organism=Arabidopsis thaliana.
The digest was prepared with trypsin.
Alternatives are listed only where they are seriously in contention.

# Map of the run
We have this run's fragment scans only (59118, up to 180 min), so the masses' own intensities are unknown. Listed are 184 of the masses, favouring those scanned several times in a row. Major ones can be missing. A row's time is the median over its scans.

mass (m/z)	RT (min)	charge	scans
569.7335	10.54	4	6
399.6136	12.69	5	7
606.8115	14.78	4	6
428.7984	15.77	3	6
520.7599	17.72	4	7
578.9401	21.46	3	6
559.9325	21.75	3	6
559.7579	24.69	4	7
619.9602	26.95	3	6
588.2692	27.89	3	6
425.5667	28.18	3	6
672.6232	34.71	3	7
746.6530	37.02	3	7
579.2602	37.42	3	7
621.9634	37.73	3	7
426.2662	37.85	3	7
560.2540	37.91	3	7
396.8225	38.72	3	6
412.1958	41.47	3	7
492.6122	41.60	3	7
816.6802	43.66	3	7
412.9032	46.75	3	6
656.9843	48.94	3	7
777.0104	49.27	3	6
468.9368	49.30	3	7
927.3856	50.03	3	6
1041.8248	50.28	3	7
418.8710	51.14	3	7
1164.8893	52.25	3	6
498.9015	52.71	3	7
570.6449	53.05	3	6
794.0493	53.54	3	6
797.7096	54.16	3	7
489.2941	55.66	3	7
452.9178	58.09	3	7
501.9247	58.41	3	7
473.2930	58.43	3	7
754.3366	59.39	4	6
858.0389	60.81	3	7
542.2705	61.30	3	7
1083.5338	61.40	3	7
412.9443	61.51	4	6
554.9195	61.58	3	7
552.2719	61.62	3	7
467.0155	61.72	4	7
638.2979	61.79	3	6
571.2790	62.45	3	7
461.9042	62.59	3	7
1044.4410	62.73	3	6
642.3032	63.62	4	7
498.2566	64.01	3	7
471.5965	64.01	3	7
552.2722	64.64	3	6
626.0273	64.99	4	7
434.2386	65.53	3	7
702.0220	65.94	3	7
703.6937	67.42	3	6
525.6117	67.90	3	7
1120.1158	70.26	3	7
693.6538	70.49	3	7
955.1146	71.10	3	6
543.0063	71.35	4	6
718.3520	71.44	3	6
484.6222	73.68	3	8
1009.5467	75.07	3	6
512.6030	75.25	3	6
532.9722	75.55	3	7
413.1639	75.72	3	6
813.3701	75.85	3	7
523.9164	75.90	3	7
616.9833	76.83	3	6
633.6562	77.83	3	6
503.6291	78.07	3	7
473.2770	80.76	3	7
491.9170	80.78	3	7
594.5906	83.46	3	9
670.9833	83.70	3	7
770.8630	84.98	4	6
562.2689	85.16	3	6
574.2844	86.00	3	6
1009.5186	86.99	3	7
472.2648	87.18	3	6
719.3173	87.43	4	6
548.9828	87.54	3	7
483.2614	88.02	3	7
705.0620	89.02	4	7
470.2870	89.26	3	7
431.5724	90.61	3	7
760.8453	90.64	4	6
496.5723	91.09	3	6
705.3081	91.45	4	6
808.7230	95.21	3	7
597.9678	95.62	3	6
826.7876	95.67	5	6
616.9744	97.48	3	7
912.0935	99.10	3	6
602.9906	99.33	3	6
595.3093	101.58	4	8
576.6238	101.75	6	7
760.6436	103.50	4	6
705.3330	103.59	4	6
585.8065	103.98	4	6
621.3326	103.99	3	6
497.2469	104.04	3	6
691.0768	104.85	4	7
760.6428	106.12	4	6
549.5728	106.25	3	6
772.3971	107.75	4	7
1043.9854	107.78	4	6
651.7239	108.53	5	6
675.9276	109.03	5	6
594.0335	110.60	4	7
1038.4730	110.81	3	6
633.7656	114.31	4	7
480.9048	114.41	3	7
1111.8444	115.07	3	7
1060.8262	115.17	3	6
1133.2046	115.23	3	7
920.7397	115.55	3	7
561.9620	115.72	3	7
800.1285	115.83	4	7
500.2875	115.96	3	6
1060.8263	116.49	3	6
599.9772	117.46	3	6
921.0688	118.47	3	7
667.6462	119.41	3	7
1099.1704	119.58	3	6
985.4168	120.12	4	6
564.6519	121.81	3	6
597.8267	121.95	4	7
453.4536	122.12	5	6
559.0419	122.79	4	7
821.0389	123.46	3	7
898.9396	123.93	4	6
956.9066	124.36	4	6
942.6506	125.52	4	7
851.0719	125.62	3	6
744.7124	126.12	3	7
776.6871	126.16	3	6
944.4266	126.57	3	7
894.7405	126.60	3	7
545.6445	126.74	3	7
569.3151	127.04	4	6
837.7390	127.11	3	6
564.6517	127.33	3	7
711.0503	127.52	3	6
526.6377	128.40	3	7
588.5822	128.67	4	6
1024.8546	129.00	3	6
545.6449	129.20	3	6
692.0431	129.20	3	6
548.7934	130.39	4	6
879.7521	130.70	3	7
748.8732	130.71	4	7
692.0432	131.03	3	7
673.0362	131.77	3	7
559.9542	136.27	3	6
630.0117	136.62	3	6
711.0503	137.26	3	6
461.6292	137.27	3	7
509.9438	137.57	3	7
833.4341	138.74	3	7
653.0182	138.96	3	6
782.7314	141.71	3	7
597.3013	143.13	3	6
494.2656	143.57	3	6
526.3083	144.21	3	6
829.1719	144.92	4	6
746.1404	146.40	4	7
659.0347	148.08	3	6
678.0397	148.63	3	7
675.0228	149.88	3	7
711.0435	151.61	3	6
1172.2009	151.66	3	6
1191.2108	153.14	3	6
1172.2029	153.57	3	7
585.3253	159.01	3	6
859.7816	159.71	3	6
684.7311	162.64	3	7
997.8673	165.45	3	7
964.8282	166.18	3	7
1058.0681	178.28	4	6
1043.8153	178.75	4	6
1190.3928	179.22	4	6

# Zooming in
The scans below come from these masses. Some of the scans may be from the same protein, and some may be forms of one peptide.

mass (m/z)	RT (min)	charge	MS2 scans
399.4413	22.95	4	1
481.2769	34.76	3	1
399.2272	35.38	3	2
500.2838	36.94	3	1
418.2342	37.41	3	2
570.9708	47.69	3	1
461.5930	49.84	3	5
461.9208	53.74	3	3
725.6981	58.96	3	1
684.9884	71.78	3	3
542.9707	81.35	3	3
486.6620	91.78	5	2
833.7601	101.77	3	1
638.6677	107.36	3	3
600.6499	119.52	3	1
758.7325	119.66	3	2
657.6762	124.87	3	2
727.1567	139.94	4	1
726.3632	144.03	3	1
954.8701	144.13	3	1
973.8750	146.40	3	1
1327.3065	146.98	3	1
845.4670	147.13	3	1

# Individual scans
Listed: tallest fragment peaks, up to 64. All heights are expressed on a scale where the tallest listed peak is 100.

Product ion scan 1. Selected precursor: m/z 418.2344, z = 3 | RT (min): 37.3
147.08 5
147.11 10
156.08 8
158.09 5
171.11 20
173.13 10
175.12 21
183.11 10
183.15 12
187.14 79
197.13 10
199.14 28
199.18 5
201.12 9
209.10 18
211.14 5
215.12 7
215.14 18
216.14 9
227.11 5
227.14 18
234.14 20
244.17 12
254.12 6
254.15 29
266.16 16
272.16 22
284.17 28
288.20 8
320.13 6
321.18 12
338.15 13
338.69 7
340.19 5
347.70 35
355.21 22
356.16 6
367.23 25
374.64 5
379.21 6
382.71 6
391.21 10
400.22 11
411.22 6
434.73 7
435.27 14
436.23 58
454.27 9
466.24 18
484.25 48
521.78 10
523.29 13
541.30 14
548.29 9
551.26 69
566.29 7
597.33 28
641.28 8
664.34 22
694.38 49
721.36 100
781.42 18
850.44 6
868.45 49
Plausible peptides: {"[Carbamidomethyl]-LTISSPLEAHK": 0.85}
Source protein: Spliceosome-associated protein 130 A (SAP130A, P0DKL4)
What each peak is: 147.11 [y1], 171.11 [b1], 244.17 [a2], 254.15 [b2-H2O], 266.16 [y2-H2O], 272.16 [b2], 284.17 [y2], 320.13 [EAH-H2O internal], 338.15 [EAH internal], 338.69 [y6-H2O++], 340.19 [PLE internal], 347.70 [y6++], 355.21 [y3], 367.23 [b3-H2O], 391.21 [y7++], 411.22 [PLEA internal], 434.73 [y8++], 454.27 [b4-H2O], 466.24 [y4-H2O], 484.25 [y4], 541.30 [b5-H2O], 597.33 [y5], 694.38 [y6], 781.42 [y7], 850.44 [y8-H2O], 868.45 [y8]

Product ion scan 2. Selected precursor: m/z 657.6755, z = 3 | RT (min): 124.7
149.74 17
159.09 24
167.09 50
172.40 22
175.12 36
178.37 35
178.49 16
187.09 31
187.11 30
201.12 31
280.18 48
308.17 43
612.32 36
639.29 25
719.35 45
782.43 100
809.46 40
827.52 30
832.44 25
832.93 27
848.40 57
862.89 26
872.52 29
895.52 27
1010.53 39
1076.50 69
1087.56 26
Plausible peptides: {"H[Carbamidomethyl]LTFYELDLGLNHVSR": 0.65, "[Carbamidomethyl]-HLTFYELDLGLNHVSR": 0.10}
Positional isomers that this scan does not fully resolve.
Source protein: Spliceosome-associated protein 130 A (SAP130A, P0DKL4), if the peptide is right
What each peak is (top candidate): 167.09 [a1], 175.12 [y1], 187.11 [VS internal], 280.18 [a2], 308.17 [b2], 612.32 [y5], 719.35 [b5], 782.43 [y7], 832.44 [y14++], 848.40 [b6], 895.52 [y8], 1010.53 [y9], 1076.50 [b8]

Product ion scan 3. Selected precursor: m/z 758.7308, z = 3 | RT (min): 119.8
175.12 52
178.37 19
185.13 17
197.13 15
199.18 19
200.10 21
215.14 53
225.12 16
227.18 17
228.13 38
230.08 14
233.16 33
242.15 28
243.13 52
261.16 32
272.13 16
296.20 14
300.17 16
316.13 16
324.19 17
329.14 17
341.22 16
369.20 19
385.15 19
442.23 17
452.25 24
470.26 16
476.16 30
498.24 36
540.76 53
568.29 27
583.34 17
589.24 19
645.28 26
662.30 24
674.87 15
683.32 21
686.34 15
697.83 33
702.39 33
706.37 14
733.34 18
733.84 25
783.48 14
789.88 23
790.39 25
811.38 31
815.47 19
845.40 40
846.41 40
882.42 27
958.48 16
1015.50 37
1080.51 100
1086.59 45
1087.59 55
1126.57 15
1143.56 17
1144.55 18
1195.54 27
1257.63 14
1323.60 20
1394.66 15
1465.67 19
Plausible peptides: {"ELVQILLAAGADPTAQDAQHGR": 0.99}
Source protein: E3 ubiquitin-protein ligase KEG (KEG, Q9FY48)
What each peak is: 175.12 [y1], 185.13 [LA internal], 199.18 [IL-CO internal], 200.10 [AQ internal], 215.14 [a2], 225.12 [b2-H2O], 227.18 [IL internal], 228.13 [VQ internal], 242.15 [QI internal], 243.13 [b2], 324.19 [b3-H2O], 341.22 [LVQ internal], 369.20 [y3], 452.25 [b4-H2O], 470.26 [b4], 540.76 [y10++], 568.29 [y5], 583.34 [b5], 662.30 [y13++], 683.32 [y6], 697.83 [y14++], 733.34 [y15++], 733.84 [y15++ M+1], 789.88 [y16++], 790.39 [y16++ M+1], 811.38 [y7], 846.41 [y17++], 882.42 [y8], 958.48 [y19-NH3++], 1080.51 [y10], 1195.54 [y11], 1323.60 [y13], 1394.66 [y14], 1465.67 [y15]

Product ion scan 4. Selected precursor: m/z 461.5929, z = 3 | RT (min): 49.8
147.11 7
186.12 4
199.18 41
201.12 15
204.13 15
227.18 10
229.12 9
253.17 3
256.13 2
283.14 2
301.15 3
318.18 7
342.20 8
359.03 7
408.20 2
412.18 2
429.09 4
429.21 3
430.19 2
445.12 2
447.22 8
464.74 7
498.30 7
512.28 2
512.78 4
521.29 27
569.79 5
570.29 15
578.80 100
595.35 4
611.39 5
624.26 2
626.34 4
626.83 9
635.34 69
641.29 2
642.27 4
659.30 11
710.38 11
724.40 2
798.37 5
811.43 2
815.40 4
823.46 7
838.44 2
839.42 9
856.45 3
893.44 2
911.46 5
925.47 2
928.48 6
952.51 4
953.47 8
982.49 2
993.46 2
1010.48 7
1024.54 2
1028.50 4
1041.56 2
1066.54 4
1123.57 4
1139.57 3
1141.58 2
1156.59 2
Plausible peptides: {"ILDLLRPDENGK": 0.99}
Source protein: Spliceosome-associated protein 130 A (SAP130A, P0DKL4)
What each peak is: 147.11 [y1], 186.12 [y2-H2O], 199.18 [a2], 201.12 [LD-CO internal], 204.13 [y2], 227.18 [b2], 229.12 [LD internal], 301.15 [y3-NH3], 318.18 [y3], 342.20 [b3], 408.20 [y7++], 429.21 [y4-H2O], 430.19 [y4-NH3], 447.22 [y4], 464.74 [y8++], 498.30 [DLLR internal], 512.28 [y9-H2O++], 512.78 [y9-NH3++], 521.29 [y9++], 569.79 [y10-H2O++], 570.29 [y10-NH3++], 578.80 [y10++], 626.34 [y11-H2O++], 626.83 [y11-NH3++], 635.34 [y11++], 641.29 [y6-H2O], 642.27 [y6-NH3], 659.30 [y6], 798.37 [y7-NH3], 815.40 [y7], 911.46 [y8-NH3], 928.48 [y8], 1024.54 [y9-NH3], 1041.56 [y9], 1139.57 [y10-NH3], 1156.59 [y10]

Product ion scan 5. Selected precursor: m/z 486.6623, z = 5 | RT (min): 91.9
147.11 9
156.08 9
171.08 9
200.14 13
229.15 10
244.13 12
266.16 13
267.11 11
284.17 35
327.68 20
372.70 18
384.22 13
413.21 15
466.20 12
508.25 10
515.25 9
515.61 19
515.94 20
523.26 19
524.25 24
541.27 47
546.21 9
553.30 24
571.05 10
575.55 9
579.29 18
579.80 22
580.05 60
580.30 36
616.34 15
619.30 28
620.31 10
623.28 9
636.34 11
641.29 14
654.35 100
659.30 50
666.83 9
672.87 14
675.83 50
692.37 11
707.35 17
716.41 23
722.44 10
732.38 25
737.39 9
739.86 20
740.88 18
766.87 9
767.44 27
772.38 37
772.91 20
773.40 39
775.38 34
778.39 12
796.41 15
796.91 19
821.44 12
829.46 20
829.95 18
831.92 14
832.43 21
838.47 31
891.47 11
Plausible peptides: unknown

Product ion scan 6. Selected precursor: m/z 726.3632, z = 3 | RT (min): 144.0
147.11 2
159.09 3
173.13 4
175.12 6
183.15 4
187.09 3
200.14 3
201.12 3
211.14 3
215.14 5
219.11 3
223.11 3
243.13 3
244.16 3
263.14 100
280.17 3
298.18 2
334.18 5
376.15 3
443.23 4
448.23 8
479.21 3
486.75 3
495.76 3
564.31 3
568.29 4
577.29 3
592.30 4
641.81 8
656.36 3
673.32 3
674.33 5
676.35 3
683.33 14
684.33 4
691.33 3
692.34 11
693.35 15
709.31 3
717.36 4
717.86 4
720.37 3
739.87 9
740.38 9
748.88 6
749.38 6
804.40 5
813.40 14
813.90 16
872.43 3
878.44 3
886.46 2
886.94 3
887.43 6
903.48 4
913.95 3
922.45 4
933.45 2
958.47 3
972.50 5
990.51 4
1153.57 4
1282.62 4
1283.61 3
Plausible peptides: {"GHFHLTPLSYETLEFAAPF": 0.99}
Source protein: Spliceosome-associated protein 130 A (SAP130A, P0DKL4)
What each peak is: 173.13 [LS-CO internal], 183.15 [PL-CO internal], 201.12 [LS internal], 211.14 [PL internal], 215.14 [LT internal], 219.11 [FA internal], 243.13 [LE internal], 263.14 [y2], 280.17 [PLS-H2O internal], 298.18 [PLS internal], 334.18 [y3], 479.21 [b4], 486.75 [b9-H2O++], 495.76 [b9++], 564.31 [a5], 568.29 [b10-H2O++], 577.29 [b10++], 592.30 [b5], 641.81 [b11++], 683.33 [b12-H2O++], 691.33 [PLSYET internal], 692.34 [b12++], 693.35 [b6], 720.37 [p-H2O+++], 739.87 [b13-H2O++], 740.38 [b13-H2O++ M+1], 748.88 [b13++], 749.38 [b13++ M+1], 804.40 [b14-H2O++], 813.40 [b14++], 813.90 [b14++ M+1], 886.94 [b15++], 903.48 [b8], 922.45 [b16++], 972.50 [b9-H2O], 990.51 [b9], 1153.57 [b10], 1282.62 [b11]

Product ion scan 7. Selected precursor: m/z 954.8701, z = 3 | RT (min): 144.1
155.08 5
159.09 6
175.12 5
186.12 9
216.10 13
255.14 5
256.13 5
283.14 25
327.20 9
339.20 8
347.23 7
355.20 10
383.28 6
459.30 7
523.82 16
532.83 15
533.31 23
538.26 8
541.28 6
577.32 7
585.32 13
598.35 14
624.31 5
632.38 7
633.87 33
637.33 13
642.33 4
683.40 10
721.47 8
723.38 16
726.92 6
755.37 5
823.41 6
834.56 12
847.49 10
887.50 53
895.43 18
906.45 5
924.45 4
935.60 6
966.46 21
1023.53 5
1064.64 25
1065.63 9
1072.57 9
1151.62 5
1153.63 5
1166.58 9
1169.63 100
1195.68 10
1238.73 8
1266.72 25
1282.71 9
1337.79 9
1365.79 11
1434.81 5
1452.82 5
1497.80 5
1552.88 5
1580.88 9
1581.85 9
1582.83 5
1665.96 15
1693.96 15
Plausible peptides: {"ILRPGLAITEMAVSQLPGQPSAVWTVK": 0.99}
Source protein: Spliceosome-associated protein 130 A (SAP130A, P0DKL4)
What each peak is: 155.08 [PG internal], 159.09 [immonium W], 216.10 [SQ internal], 256.13 [PSA internal], 283.14 [PGQ internal], 339.20 [QLP internal], 347.23 [y3], 355.20 [PSAV internal], 383.28 [b3], 459.30 [b9-H2O++], 523.82 [b10-H2O++], 532.83 [b10++], 533.31 [y4], 538.26 [PGQPSA internal], 541.28 [PSAVW internal], 585.32 [y11++], 598.35 [b11++], 632.38 [y5], 633.87 [b12++], 683.40 [b13++], 721.47 [b7], 726.92 [b14++], 834.56 [b8], 847.49 [b16++], 887.50 [y8], 935.60 [b9], 1064.64 [b10], 1072.57 [y10], 1151.62 [y11-H2O], 1169.63 [y11], 1195.68 [b11], 1238.73 [a12], 1266.72 [b12], 1282.71 [y12], 1337.79 [a13], 1365.79 [b13], 1434.81 [b14-H2O], 1452.82 [b14], 1497.80 [y14], 1552.88 [a15], 1580.88 [b15], 1665.96 [a16], 1693.96 [b16]

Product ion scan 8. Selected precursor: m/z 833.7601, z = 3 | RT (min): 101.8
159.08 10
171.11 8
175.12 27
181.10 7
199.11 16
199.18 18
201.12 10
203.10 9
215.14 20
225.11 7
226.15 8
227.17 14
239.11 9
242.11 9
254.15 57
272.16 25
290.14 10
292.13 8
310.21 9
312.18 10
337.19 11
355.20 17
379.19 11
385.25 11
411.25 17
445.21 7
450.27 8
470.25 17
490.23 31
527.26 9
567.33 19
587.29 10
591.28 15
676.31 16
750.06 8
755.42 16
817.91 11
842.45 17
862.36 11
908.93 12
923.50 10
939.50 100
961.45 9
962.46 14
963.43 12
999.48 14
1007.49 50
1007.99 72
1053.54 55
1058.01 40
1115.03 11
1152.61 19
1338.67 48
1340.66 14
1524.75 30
Plausible peptides: {"ASIITPTYQWGEVNPSSTGVVHR": 0.99}
Source protein: a variant or close relative of E3 ubiquitin-protein ligase KEG (KEG, Q9FY48)
What each peak is: 159.08 [b2], 171.11 [TP-CO internal], 175.12 [y1], 181.10 [TP-H2O internal], 199.11 [TP internal], 199.18 [II-CO internal], 201.12 [SI internal], 215.14 [IT internal], 227.17 [II internal], 254.15 [b3-H2O], 272.16 [b3], 292.13 [YQ internal], 312.18 [y2], 385.25 [b4], 411.25 [y3], 470.25 [y9++], 490.23 [PTYQ internal], 567.33 [y5], 676.31 [PTYQW internal], 755.42 [y7], 817.91 [y15-H2O++], 842.45 [y8], 939.50 [y9], 1007.49 [y18++], 1007.99 [y18++ M+1], 1053.54 [y10], 1058.01 [y19++], 1152.61 [y11], 1338.67 [y13], 1524.75 [y14]

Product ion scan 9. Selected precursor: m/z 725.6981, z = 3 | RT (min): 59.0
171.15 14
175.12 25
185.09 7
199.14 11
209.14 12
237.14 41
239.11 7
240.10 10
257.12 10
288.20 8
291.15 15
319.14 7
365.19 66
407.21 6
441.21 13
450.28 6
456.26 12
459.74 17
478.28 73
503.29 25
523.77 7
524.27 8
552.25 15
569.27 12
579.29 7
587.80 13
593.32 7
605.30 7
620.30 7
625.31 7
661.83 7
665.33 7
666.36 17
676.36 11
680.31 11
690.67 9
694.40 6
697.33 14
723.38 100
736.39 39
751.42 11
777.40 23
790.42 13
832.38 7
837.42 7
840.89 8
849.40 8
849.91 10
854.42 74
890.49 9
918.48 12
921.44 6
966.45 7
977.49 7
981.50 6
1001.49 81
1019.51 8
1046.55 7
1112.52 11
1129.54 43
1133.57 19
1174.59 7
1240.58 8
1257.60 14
Plausible peptides: no confident match

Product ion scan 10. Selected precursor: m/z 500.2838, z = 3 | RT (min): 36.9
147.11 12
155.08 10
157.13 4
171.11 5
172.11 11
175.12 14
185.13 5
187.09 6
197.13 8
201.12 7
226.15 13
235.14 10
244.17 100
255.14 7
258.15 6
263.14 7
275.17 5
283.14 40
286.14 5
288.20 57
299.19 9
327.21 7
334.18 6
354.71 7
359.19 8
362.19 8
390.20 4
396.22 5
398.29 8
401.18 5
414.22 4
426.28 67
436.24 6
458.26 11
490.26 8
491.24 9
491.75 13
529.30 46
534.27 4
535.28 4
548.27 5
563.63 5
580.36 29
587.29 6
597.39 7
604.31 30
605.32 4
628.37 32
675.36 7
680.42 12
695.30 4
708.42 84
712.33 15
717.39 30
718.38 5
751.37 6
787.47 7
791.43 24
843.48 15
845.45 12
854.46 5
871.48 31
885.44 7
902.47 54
Plausible peptides: {"[Carbamidomethyl]-RIVPGQYVAVDPK": 0.70}
Source protein: Spliceosome-associated protein 130 A (SAP130A, P0DKL4), if the peptide is right
What each peak is: 147.11 [y1], 155.08 [PG internal], 171.11 [VA internal], 197.13 [VP internal], 226.15 [y2-H2O], 235.14 [YV-CO internal], 244.17 [y2], 263.14 [YV internal], 283.14 [PGQ internal], 286.14 [AVD internal], 327.21 [b2], 334.18 [YVA internal], 354.71 [b6++], 359.19 [y3], 396.22 [y7++], 398.29 [a3], 426.28 [b3], 436.24 [b7++], 458.26 [y4], 529.30 [y5], 580.36 [b5], 628.37 [y6], 680.42 [a6], 708.42 [b6], 791.43 [y7], 843.48 [a7], 854.46 [b7-NH3], 871.48 [b7], 902.47 [y8-NH3]

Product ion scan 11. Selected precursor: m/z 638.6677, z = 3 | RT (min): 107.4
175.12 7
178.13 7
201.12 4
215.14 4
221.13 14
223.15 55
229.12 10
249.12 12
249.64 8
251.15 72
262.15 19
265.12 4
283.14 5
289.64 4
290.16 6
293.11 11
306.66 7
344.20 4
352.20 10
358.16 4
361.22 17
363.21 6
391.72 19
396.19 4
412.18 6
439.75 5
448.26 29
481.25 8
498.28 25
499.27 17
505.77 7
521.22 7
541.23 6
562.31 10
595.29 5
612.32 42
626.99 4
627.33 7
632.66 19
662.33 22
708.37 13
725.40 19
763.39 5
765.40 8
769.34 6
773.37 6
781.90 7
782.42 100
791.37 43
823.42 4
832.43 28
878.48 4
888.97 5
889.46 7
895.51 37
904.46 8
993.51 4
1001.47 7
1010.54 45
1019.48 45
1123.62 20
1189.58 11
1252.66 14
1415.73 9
Plausible peptides: {"HLTFYELDLGLNHVSR": 0.99}
Source protein: Spliceosome-associated protein 130 A (SAP130A, P0DKL4)
What each peak is: 175.12 [y1], 201.12 [LD-CO internal], 215.14 [LT internal], 221.13 [TF-CO internal], 223.15 [a2], 229.12 [LD internal], 249.12 [TF internal], 249.64 [y4++], 251.15 [b2], 262.15 [y2], 265.12 [YE-CO internal], 293.11 [YE internal], 306.66 [y5++], 352.20 [b3], 358.16 [ELD internal], 361.22 [y3], 363.21 [y6++], 391.72 [y7++], 396.19 [b6++], 412.18 [TFY internal], 439.75 [y8-NH3++], 448.26 [y8++], 481.25 [b4-H2O], 498.28 [y4], 499.27 [b4], 505.77 [y9++], 521.22 [YELD internal], 541.23 [TFYE internal], 562.31 [y10++], 595.29 [b10++], 612.32 [y5], 632.66 [p-H2O+++], 662.33 [b5], 708.37 [y12++], 725.40 [y6], 765.40 [y7-NH3], 773.37 [b6-H2O], 781.90 [y13++], 782.42 [y7], 791.37 [b6], 823.42 [y14-H2O++], 832.43 [y14++], 878.48 [y8-NH3], 888.97 [y15++], 889.46 [y15++ M+1], 895.51 [y8], 904.46 [b7], 993.51 [y9-NH3], 1001.47 [b8-H2O], 1010.54 [y9], 1019.48 [b8], 1123.62 [y10], 1189.58 [b10], 1252.66 [y11], 1415.73 [y12]

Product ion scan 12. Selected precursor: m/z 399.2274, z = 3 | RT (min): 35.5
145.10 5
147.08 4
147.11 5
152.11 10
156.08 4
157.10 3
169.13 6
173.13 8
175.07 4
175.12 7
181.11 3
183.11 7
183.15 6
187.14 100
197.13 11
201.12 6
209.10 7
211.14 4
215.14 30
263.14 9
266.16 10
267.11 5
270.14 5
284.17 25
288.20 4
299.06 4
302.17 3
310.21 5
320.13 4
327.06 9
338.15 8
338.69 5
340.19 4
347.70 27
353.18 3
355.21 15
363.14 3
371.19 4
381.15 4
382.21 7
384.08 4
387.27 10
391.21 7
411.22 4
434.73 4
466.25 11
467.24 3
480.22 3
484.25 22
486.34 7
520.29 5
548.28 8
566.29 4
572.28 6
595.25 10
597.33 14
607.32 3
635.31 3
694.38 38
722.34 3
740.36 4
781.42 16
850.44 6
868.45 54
Against scan 1, the neutral mass is about 57.02 Da lighter. Shared peaks include scan 1's y4, y5, y6, y6++, y7, y7++, y8 and y8++. Shifted by that mass: that scan's b2 to 215.14.
Plausible peptides: {"LTISSPLEAHK": 0.99}
Source protein: Spliceosome-associated protein 130 A (SAP130A, P0DKL4)
What each peak is: 147.08 [SS-CO internal], 147.11 [y1], 173.13 [IS-CO internal], 175.07 [SS internal], 181.11 [AH-CO internal], 183.11 [IS-H2O internal], 183.15 [PL-CO internal], 187.14 [a2], 197.13 [b2-H2O], 201.12 [IS internal], 209.10 [AH internal], 211.14 [PL internal], 215.14 [b2], 266.16 [y2-H2O], 284.17 [y2], 302.17 [TIS internal], 310.21 [b3-H2O], 320.13 [EAH-H2O internal], 338.15 [EAH internal], 338.69 [y6-H2O++], 340.19 [PLE internal], 347.70 [y6++], 355.21 [y3], 382.21 [y7-H2O++], 391.21 [y7++], 411.22 [PLEA internal], 434.73 [y8++], 484.25 [y4], 548.28 [PLEAH internal], 597.33 [y5], 694.38 [y6], 781.42 [y7], 850.44 [y8-H2O], 868.45 [y8]

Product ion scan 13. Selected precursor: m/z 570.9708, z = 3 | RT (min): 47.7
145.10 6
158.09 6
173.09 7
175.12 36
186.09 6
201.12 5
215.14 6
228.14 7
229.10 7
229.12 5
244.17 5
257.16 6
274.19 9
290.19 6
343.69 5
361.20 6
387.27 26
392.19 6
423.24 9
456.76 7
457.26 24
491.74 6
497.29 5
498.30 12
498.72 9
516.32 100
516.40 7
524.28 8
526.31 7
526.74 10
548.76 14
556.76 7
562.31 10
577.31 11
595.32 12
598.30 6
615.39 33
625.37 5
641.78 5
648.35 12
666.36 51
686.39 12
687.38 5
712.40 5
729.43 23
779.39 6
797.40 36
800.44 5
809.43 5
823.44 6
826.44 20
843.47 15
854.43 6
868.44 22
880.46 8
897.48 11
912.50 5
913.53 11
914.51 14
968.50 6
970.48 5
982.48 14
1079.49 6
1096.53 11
Plausible peptides: {"TALHTAAMANNVELVR": 0.99}
Source protein: E3 ubiquitin-protein ligase KEG (KEG, Q9FY48)
What each peak is: 145.10 [a2], 158.09 [y1-NH3], 173.09 [b2], 175.12 [y1], 186.09 [AN internal], 201.12 [VE-CO internal], 229.10 [NN internal], 229.12 [VE internal], 257.16 [y2-NH3], 274.19 [y2], 387.27 [y3], 423.24 [b4], 491.74 [b10++], 498.30 [y4-H2O], 516.32 [y4], 524.28 [b5], 548.76 [b11++], 577.31 [b6-H2O], 595.32 [b6], 598.30 [b12++], 615.39 [y5], 648.35 [b7-H2O], 666.36 [b7], 712.40 [y6-NH3], 729.43 [y6], 779.39 [b8-H2O], 797.40 [b8], 826.44 [y7-NH3], 843.47 [y7], 868.44 [b9], 897.48 [y8-NH3], 914.51 [y8], 982.48 [b10], 1079.49 [b11-NH3], 1096.53 [b11]

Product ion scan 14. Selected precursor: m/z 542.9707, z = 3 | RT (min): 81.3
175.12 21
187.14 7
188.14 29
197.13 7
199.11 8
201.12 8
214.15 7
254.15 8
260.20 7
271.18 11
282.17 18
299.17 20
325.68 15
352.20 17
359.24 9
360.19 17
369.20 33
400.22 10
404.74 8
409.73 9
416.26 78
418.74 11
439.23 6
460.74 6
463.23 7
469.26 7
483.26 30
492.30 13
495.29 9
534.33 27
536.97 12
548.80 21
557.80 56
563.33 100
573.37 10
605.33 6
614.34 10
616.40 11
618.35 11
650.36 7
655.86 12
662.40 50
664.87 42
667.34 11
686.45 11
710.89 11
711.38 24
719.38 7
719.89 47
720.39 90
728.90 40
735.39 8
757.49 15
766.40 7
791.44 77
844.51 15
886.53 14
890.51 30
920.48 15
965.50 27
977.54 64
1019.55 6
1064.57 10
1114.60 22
Plausible peptides: {"[Carbamidomethyl]-IQTIHSVEVFGAIR": 0.70}
Source protein: Spliceosome-associated protein 130 A (SAP130A, P0DKL4), if the peptide is right
What each peak is: 175.12 [y1], 271.18 [a2], 282.17 [y5++], 299.17 [b2], 325.68 [b5++], 352.20 [TIH internal], 359.24 [y3], 360.19 [b6-H2O++], 369.20 [b6++], 400.22 [b3], 409.73 [b7-H2O++], 416.26 [y4], 418.74 [b7++], 439.23 [TIHS internal], 483.26 [b8++], 495.29 [b4-H2O], 536.97 [p-H2O+++], 548.80 [y10-H2O++], 557.80 [y10++], 563.33 [y5], 605.33 [y11-H2O++], 614.34 [y11++], 650.36 [b5], 655.86 [y12-H2O++], 662.40 [y6], 664.87 [y12++], 719.38 [b6-H2O], 719.89 [y13-H2O++], 720.39 [y13-NH3++], 728.90 [y13++], 791.44 [y7], 890.51 [y8], 965.50 [b8], 977.54 [y9], 1064.57 [b9], 1114.60 [y10]

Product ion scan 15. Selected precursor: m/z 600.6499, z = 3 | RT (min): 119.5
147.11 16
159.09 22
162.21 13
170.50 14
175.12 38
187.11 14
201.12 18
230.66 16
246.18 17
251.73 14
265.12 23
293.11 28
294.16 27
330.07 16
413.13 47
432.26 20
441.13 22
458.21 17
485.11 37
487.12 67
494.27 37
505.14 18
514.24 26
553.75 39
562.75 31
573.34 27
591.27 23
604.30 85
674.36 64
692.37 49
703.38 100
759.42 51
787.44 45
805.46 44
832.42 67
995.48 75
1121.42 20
Plausible peptides: {"GVHLSPTIYEVGDWVK": 0.99}
Source protein: E3 ubiquitin-protein ligase KEG (KEG, Q9FY48)
What each peak is: 147.11 [y1], 159.09 [immonium W], 201.12 [LS internal], 246.18 [y2], 265.12 [YE-CO internal], 293.11 [YE internal], 294.16 [b3], 432.26 [y3], 494.27 [b5], 604.30 [y5], 674.36 [b7-H2O], 692.37 [b7], 703.38 [y6], 787.44 [b8-H2O], 805.46 [b8], 832.42 [y7], 995.48 [y8]

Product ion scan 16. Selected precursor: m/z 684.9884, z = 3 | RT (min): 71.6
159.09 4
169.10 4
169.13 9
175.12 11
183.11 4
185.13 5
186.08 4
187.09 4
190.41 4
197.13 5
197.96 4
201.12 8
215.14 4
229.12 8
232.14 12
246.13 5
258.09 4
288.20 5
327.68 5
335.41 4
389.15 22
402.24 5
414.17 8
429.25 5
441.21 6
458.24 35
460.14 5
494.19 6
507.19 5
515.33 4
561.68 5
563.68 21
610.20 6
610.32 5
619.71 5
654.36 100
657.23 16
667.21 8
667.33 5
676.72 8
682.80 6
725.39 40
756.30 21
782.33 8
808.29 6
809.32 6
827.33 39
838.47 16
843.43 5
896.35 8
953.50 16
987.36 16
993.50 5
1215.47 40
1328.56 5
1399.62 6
Plausible peptides: {"HEMSGDVAC[Carbamidomethyl]LDIAPVPEGR": 0.99}
Source protein: Spliceosome-associated protein 130 A (SAP130A, P0DKL4)
What each peak is: 169.10 [AP internal], 169.13 [PV-CO internal], 175.12 [y1], 185.13 [IA internal], 197.13 [PV internal], 201.12 [LD-CO internal], 229.12 [LD internal], 232.14 [y2], 327.68 [y6++], 389.15 [C[Carbamidomethyl]LD internal], 414.17 [b8++], 441.21 [y4-NH3], 458.24 [y4], 494.19 [b9++], 654.36 [y6], 657.23 [b6], 725.39 [y7], 756.30 [b7], 809.32 [b8-H2O], 827.33 [b8], 838.47 [y8], 953.50 [y9], 987.36 [b9], 1215.47 [b11], 1328.56 [b12]

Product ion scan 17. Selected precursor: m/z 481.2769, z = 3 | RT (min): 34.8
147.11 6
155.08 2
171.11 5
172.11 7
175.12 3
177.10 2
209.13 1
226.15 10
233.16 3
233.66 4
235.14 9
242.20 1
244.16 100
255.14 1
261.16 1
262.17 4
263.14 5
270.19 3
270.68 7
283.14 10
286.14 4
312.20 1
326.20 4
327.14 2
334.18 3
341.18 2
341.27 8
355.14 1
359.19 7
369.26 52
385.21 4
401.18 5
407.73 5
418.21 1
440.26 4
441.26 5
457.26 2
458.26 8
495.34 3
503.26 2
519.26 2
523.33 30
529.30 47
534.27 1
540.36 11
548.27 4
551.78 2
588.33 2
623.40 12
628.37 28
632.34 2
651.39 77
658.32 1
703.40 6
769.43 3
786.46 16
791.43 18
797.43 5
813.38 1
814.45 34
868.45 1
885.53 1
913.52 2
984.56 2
Plausible peptides: {"RIVPGQYVAVDPK": 0.99}
Source protein: Spliceosome-associated protein 130 A (SAP130A, P0DKL4)
What each peak is: 147.11 [y1], 155.08 [PG internal], 171.11 [VA internal], 226.15 [y2-H2O], 233.66 [b4++], 235.14 [YV-CO internal], 242.20 [a2], 244.16 [y2], 262.17 [b5++], 263.14 [YV internal], 270.19 [b2], 283.14 [PGQ internal], 286.14 [AVD internal], 326.20 [b6++], 334.18 [YVA internal], 341.18 [y3-H2O], 341.27 [a3], 359.19 [y3], 369.26 [b3], 407.73 [b7++], 457.26 [b8++], 458.26 [y4], 495.34 [a5], 523.33 [b5], 529.30 [y5], 623.40 [a6], 628.37 [y6], 651.39 [b6], 786.46 [a7], 791.43 [y7], 797.43 [b7-NH3], 814.45 [b7], 885.53 [a8], 913.52 [b8], 984.56 [b9]

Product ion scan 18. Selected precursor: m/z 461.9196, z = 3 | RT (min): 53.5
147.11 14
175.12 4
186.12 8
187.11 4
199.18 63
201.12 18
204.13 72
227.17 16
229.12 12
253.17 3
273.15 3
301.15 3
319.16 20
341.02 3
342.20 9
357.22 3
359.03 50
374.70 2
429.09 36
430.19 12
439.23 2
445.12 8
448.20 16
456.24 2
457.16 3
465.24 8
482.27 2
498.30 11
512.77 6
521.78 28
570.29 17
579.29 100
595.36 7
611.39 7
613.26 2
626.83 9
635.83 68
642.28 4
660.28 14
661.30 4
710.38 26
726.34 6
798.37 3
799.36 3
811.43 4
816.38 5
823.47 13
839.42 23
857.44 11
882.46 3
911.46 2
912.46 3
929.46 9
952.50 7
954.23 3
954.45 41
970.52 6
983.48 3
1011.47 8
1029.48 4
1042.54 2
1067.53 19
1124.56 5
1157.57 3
Against scan 4, the neutral mass is about 0.98 Da heavier. Recurring here: that scan's b2, b3, y1 and y2. Moved by the same mass: that scan's y3 to 319.16, y4 to 448.20, y6 to 660.28, y7 to 816.38, y8 to 929.46.
Plausible peptides: {"ILDLLRPDEN[Deamidated]GK": 0.99}
Source protein: Spliceosome-associated protein 130 A (SAP130A, P0DKL4)
What each peak is: 147.11 [y1], 186.12 [y2-H2O], 187.11 [y2-NH3], 199.18 [a2], 201.12 [LD-CO internal], 204.13 [y2], 227.17 [b2], 229.12 [LD internal], 301.15 [y3-H2O], 319.16 [y3], 342.20 [b3], 430.19 [y4-H2O], 448.20 [y4], 457.16 [PDEN[Deamidated] internal], 465.24 [y8++], 482.27 [LRPD internal], 498.30 [DLLR internal], 512.77 [y9-H2O++], 521.78 [y9++], 570.29 [y10-H2O++], 579.29 [y10++], 626.83 [y11-H2O++], 635.83 [y11++], 642.28 [y6-H2O], 660.28 [y6], 798.37 [y7-H2O], 799.36 [y7-NH3], 816.38 [y7], 911.46 [y8-H2O], 912.46 [y8-H2O M+1], 929.46 [y8], 1042.54 [y9], 1157.57 [y10]

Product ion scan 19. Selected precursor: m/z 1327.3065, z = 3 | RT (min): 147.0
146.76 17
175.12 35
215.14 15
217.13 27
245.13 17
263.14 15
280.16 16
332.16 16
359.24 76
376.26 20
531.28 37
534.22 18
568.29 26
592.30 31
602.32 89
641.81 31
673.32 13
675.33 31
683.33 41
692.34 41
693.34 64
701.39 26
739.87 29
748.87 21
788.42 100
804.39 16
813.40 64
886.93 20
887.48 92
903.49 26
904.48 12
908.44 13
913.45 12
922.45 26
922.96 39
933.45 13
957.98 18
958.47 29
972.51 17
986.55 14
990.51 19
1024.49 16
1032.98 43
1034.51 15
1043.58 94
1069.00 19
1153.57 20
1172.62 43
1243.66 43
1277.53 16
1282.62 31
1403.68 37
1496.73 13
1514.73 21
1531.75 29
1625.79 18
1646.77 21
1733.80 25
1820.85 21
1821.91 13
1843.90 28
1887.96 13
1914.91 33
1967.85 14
Plausible peptides: {"GHFHLTPLSYETLEFAAPFSSDQC[Carbamidomethyl]AEGVVSVAGDALR at M+1": 0.99}
Source protein: Spliceosome-associated protein 130 A (SAP130A, P0DKL4)
What each peak is: 175.12 [y1], 215.14 [LT internal], 217.13 [PF-CO internal], 245.13 [PF internal], 332.16 [PFS internal], 359.24 [y3], 531.28 [y5], 534.22 [PFSSD internal], 568.29 [b10-H2O++], 592.30 [b5], 602.32 [y6], 641.81 [b11++], 675.33 [b6-H2O], 683.33 [b12-H2O++], 692.34 [b12++], 693.34 [b6], 701.39 [y7], 739.87 [b13-H2O++], 748.87 [b13++], 788.42 [y8], 804.39 [b14-H2O++], 813.40 [b14++], 886.93 [b15++], 887.48 [y9], 903.49 [b8], 913.45 [b16-H2O++], 922.45 [b16++], 922.96 [b16++ M+1], 957.98 [b17++], 972.51 [b9-H2O], 986.55 [y10], 990.51 [b9], 1032.98 [y20++], 1043.58 [y11], 1153.57 [b10], 1172.62 [y12], 1243.66 [y13], 1282.62 [b11], 1403.68 [y14], 1496.73 [b13], 1514.73 [y15-NH3], 1531.75 [y15], 1625.79 [b14], 1646.77 [y16], 1733.80 [y17], 1820.85 [y18], 1843.90 [b16], 1914.91 [b17]

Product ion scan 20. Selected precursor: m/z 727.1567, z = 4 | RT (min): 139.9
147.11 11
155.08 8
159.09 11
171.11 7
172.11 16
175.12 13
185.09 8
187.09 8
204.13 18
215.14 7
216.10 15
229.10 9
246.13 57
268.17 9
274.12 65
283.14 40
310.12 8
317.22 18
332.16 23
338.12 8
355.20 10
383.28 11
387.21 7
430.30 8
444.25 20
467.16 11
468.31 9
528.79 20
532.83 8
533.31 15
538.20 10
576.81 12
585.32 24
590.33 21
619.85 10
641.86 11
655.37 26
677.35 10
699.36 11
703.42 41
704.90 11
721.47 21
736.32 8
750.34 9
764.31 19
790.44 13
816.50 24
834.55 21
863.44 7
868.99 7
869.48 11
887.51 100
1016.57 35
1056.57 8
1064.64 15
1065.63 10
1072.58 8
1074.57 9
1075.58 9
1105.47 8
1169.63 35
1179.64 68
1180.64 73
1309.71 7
Plausible peptides: unidentified

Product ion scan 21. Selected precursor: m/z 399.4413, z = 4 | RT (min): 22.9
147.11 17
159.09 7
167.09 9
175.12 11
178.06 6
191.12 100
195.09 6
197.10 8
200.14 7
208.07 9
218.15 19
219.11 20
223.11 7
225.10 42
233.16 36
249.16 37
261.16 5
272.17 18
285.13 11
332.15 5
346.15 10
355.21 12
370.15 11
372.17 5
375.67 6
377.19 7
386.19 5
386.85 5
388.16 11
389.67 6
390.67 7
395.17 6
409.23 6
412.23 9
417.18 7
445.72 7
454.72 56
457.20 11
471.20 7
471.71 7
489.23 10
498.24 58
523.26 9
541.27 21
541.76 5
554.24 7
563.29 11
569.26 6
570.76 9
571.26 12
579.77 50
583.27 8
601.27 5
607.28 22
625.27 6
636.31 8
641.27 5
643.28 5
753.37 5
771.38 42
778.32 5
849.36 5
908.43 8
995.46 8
Plausible peptides: no reliable match

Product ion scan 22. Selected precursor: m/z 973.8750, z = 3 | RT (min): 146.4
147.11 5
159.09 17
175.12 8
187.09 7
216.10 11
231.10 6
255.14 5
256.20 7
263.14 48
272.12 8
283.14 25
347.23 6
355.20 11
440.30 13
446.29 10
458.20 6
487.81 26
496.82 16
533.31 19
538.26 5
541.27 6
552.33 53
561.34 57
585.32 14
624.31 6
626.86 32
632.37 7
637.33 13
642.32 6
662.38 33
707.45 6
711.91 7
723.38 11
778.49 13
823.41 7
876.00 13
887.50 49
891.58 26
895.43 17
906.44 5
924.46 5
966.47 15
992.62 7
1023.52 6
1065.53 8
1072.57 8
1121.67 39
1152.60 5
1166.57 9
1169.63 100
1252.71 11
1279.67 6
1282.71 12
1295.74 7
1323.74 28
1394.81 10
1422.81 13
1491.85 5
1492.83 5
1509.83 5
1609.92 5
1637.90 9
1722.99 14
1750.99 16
Plausible peptides: {"[Carbamidomethyl]-ILRPGLAITEMAVSQLPGQPSAVWTVK": 0.40}
Source protein: Spliceosome-associated protein 130 A (SAP130A, P0DKL4), if the peptide is right
What each peak is: 147.11 [y1], 159.09 [immonium W], 216.10 [SQ internal], 231.10 [TE internal], 256.20 [a2], 283.14 [PGQ internal], 347.23 [y3], 355.20 [PSAV internal], 440.30 [b3], 446.29 [b8++], 487.81 [b9-H2O++], 496.82 [b9++], 533.31 [y4], 538.26 [PGQPSA internal], 541.27 [PSAVW internal], 552.33 [b10-H2O++], 561.34 [b10++], 585.32 [y11++], 626.86 [b11++], 632.37 [y5], 642.32 [PSAVWT internal], 662.38 [b12++], 707.45 [b6], 711.91 [b13++], 778.49 [b7], 876.00 [b16++], 887.50 [y8], 891.58 [b8], 992.62 [b9], 1072.57 [y10], 1121.67 [b10], 1152.60 [y11-NH3], 1169.63 [y11], 1252.71 [b11], 1282.71 [y12], 1295.74 [a12], 1323.74 [b12], 1394.81 [a13], 1422.81 [b13], 1492.83 [b14-NH3], 1509.83 [b14], 1637.90 [b15], 1722.99 [a16], 1750.99 [b16]

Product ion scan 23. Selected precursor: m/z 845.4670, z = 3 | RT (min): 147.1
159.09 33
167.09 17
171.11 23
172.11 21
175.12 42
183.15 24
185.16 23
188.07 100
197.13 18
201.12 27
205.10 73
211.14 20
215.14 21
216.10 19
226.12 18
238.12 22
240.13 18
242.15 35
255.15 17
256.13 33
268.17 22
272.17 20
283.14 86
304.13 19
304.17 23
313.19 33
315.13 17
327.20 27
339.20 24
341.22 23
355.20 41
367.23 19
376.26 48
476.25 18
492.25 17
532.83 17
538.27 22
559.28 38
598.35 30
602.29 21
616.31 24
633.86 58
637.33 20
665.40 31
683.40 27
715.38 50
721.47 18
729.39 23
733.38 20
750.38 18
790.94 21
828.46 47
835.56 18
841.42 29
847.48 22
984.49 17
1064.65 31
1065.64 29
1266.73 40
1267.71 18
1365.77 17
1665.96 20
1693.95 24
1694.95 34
Relative to scan 7, this peptide measures about 328.21 Da lighter. Shared peaks include scan 7's b10++, b11++, b12, b12++, b13, b13++, b16 and b16++. Moved by the same mass: scan 7's y4 to 205.10 (y1 here), y5 to 304.17 (y2 here), y8 to 559.28 (y5 here), y11 to 841.42 (y8 here).
Plausible peptides: {"ILRPGLAITEMAVSQLPGQPSAVW": 0.90}
Source protein: Spliceosome-associated protein 130 A (SAP130A, P0DKL4)
What each peak is: 159.09 [immonium W], 205.10 [y1], 238.12 [PSA-H2O internal], 242.15 [GLA internal], 256.13 [PSA internal], 268.17 [PGL internal], 283.14 [PGQ internal], 304.17 [y2], 339.20 [QLP internal], 355.20 [PSAV internal], 532.83 [b10++], 559.28 [y5], 598.35 [b11++], 633.86 [b12++], 683.40 [b13++], 721.47 [b7], 790.94 [b15++], 841.42 [y8], 847.48 [b16++], 1064.65 [b10], 1266.73 [b12], 1365.77 [b13], 1665.96 [a16], 1693.95 [b16], 1694.95 [b16 M+1]

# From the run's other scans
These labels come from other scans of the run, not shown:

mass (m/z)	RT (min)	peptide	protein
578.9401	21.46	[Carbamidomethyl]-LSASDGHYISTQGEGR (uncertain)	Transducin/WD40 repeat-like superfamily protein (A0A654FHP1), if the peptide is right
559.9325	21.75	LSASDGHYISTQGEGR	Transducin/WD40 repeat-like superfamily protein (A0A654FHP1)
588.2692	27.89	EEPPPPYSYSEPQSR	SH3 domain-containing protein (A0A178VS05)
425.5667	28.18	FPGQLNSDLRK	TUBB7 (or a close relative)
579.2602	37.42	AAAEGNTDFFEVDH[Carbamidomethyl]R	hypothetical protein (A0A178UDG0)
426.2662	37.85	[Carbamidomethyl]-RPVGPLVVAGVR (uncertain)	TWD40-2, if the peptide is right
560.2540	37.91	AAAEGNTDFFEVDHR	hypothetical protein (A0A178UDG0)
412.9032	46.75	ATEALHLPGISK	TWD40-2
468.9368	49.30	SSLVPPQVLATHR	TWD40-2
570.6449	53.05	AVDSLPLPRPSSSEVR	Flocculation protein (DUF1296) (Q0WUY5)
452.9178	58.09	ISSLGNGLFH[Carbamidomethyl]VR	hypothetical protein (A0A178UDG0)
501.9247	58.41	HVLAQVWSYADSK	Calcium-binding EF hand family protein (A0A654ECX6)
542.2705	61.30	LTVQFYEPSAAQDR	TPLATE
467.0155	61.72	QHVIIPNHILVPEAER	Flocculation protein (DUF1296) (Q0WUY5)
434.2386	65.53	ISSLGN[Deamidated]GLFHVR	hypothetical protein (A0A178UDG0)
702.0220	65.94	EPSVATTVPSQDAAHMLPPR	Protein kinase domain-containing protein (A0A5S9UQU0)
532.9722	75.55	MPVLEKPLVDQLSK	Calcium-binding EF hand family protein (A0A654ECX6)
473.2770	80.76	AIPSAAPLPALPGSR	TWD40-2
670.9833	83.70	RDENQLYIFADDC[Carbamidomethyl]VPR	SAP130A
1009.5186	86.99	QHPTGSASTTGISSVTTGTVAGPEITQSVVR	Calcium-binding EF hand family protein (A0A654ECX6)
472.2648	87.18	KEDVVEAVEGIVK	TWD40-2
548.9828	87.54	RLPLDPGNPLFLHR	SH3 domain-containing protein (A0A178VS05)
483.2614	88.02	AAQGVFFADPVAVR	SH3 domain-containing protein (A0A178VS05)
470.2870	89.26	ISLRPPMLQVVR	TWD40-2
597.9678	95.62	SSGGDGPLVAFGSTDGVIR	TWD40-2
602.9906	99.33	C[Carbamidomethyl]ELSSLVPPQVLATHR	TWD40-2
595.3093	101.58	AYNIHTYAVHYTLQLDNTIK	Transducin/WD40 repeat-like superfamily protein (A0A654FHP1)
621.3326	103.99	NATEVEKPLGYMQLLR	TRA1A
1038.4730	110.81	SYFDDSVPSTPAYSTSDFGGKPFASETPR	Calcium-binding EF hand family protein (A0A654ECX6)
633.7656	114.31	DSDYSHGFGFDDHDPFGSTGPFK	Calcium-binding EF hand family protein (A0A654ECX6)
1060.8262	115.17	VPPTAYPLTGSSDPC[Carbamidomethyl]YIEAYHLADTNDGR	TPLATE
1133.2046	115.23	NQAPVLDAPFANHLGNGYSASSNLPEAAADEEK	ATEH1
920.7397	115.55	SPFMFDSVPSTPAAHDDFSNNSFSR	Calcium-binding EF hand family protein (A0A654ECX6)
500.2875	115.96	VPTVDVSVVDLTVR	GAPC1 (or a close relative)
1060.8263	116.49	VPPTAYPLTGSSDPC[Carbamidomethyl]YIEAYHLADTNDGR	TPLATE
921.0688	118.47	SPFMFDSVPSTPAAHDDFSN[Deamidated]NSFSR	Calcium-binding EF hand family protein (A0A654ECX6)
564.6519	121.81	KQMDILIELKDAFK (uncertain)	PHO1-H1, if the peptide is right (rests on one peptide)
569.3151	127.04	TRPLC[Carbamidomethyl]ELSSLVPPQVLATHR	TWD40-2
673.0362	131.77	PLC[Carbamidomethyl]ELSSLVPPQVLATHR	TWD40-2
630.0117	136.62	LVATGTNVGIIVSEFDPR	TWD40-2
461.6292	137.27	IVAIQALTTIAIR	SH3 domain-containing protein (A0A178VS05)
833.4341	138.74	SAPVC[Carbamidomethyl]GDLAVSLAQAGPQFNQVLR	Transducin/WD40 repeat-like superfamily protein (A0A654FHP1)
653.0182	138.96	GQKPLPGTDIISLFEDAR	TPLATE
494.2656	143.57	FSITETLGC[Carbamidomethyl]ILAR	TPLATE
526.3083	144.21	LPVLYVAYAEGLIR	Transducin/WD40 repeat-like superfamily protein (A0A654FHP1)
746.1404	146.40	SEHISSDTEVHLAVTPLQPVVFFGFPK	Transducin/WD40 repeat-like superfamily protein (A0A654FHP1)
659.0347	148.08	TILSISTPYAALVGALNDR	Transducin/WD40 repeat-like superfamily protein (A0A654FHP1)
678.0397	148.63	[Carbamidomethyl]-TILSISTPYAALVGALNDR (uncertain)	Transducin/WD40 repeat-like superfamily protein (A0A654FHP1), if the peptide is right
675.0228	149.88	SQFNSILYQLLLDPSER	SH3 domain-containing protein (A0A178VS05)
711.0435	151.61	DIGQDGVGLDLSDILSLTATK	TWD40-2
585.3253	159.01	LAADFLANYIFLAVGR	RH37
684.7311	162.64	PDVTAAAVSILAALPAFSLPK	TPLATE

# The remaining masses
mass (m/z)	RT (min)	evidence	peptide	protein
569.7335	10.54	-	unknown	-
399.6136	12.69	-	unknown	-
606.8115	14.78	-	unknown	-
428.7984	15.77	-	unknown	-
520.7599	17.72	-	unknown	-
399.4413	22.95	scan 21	unknown	-
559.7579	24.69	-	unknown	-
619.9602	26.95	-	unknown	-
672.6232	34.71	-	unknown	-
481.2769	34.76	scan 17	RIVPGQYVAVDPK	SAP130A
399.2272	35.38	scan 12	LTISSPLEAHK	SAP130A
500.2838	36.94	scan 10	[Carbamidomethyl]-RIVPGQYVAVDPK (uncertain)	SAP130A, if the peptide is right
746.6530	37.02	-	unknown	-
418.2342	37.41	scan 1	[Carbamidomethyl]-LTISSPLEAHK	SAP130A
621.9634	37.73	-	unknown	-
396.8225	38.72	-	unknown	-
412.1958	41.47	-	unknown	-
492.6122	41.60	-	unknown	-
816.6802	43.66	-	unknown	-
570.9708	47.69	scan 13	TALHTAAMANNVELVR	KEG
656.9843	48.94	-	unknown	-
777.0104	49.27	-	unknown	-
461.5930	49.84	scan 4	ILDLLRPDENGK	SAP130A
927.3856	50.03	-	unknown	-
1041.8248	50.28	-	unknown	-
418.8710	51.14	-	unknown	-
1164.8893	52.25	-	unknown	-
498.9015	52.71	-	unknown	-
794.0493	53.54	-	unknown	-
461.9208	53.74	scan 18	ILDLLRPDEN[Deamidated]GK	SAP130A
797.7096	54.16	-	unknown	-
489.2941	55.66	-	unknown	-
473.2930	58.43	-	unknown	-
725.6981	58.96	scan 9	unknown	-
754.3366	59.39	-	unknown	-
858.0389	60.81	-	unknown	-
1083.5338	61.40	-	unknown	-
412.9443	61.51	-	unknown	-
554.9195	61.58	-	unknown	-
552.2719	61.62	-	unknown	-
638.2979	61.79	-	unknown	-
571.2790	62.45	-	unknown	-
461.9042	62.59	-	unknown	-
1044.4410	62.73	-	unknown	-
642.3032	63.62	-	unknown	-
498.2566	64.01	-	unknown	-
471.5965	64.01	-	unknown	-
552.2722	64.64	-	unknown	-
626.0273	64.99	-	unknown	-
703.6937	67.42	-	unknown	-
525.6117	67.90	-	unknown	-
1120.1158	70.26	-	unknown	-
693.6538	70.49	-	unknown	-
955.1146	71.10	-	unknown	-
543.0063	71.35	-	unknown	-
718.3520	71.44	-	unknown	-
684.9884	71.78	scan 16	HEMSGDVAC[Carbamidomethyl]LDIAPVPEGR	SAP130A
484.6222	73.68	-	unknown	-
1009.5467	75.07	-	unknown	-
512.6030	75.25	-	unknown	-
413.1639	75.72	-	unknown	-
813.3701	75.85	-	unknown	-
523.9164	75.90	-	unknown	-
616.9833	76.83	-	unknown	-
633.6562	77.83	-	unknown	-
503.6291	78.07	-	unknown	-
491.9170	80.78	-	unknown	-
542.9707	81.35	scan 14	[Carbamidomethyl]-IQTIHSVEVFGAIR (uncertain)	SAP130A, if the peptide is right
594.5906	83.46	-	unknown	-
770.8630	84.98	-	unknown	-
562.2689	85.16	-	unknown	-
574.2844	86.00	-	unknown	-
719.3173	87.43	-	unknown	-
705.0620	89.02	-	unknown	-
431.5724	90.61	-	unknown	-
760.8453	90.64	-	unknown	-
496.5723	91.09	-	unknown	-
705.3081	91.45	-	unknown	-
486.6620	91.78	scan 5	unknown	-
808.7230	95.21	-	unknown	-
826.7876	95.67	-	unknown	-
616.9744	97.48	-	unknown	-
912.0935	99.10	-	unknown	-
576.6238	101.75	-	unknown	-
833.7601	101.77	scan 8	ASIITPTYQWGEVNPSSTGVVHR	a variant or close relative of KEG
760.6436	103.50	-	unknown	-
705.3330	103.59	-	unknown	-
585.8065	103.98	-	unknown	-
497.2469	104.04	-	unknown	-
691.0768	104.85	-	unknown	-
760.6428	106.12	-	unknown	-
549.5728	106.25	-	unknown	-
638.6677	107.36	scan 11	HLTFYELDLGLNHVSR	SAP130A
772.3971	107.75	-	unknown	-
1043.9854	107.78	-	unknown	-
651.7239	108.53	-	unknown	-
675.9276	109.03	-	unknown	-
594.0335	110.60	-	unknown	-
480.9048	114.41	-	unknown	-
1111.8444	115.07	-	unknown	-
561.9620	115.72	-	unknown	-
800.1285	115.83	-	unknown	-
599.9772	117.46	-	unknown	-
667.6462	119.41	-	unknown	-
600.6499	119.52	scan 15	GVHLSPTIYEVGDWVK	KEG
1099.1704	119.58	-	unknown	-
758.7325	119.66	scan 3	ELVQILLAAGADPTAQDAQHGR	KEG
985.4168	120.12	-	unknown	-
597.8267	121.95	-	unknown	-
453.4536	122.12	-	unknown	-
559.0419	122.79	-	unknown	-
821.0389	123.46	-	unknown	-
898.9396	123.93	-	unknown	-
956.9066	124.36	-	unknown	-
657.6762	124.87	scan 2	H[Carbamidomethyl]LTFYELDLGLNHVSR (uncertain)	SAP130A, if the peptide is right
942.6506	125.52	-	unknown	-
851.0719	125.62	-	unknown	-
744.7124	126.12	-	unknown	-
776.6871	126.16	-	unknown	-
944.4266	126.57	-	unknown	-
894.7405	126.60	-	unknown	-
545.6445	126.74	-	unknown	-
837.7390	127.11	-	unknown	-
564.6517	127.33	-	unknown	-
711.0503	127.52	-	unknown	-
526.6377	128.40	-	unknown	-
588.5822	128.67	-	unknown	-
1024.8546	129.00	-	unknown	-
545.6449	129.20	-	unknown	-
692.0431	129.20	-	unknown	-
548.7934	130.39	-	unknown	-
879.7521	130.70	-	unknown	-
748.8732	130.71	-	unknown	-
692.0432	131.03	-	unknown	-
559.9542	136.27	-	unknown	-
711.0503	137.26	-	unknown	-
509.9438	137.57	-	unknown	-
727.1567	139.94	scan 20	unknown	-
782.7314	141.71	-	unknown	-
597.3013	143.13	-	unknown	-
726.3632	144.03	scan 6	GHFHLTPLSYETLEFAAPF	SAP130A
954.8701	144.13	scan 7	ILRPGLAITEMAVSQLPGQPSAVWTVK	SAP130A
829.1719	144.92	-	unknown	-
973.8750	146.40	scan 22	[Carbamidomethyl]-ILRPGLAITEMAVSQLPGQPSAVWTVK (only a guess)	SAP130A, if the peptide is right
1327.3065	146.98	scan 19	GHFHLTPLSYETLEFAAPFSSDQC[Carbamidomethyl]AEGVVSVAGDALR at M+1	SAP130A
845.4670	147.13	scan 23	ILRPGLAITEMAVSQLPGQPSAVW	SAP130A
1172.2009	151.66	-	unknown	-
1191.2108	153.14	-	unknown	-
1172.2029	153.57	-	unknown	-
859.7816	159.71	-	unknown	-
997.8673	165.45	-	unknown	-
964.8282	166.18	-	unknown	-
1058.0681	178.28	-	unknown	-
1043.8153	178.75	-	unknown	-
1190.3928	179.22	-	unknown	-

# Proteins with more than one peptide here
- Scans 1, 4, 6, 7, 11, 12, 16, 17, 18, 19 and 23: 9 peptides of Spliceosome-associated protein 130 A (SAP130A, P0DKL4). These scans cover residues 37-48, 113-125, 151-161, 206-221, 435-461, 578-596 and 722-758 of its 1214 residues. Scans 2, 10, 14 and 22 may belong here too.
- Scans 3, 8, 13 and 15: 4 peptides of E3 ubiquitin-protein ligase KEG (KEG, Q9FY48) or of its close relatives.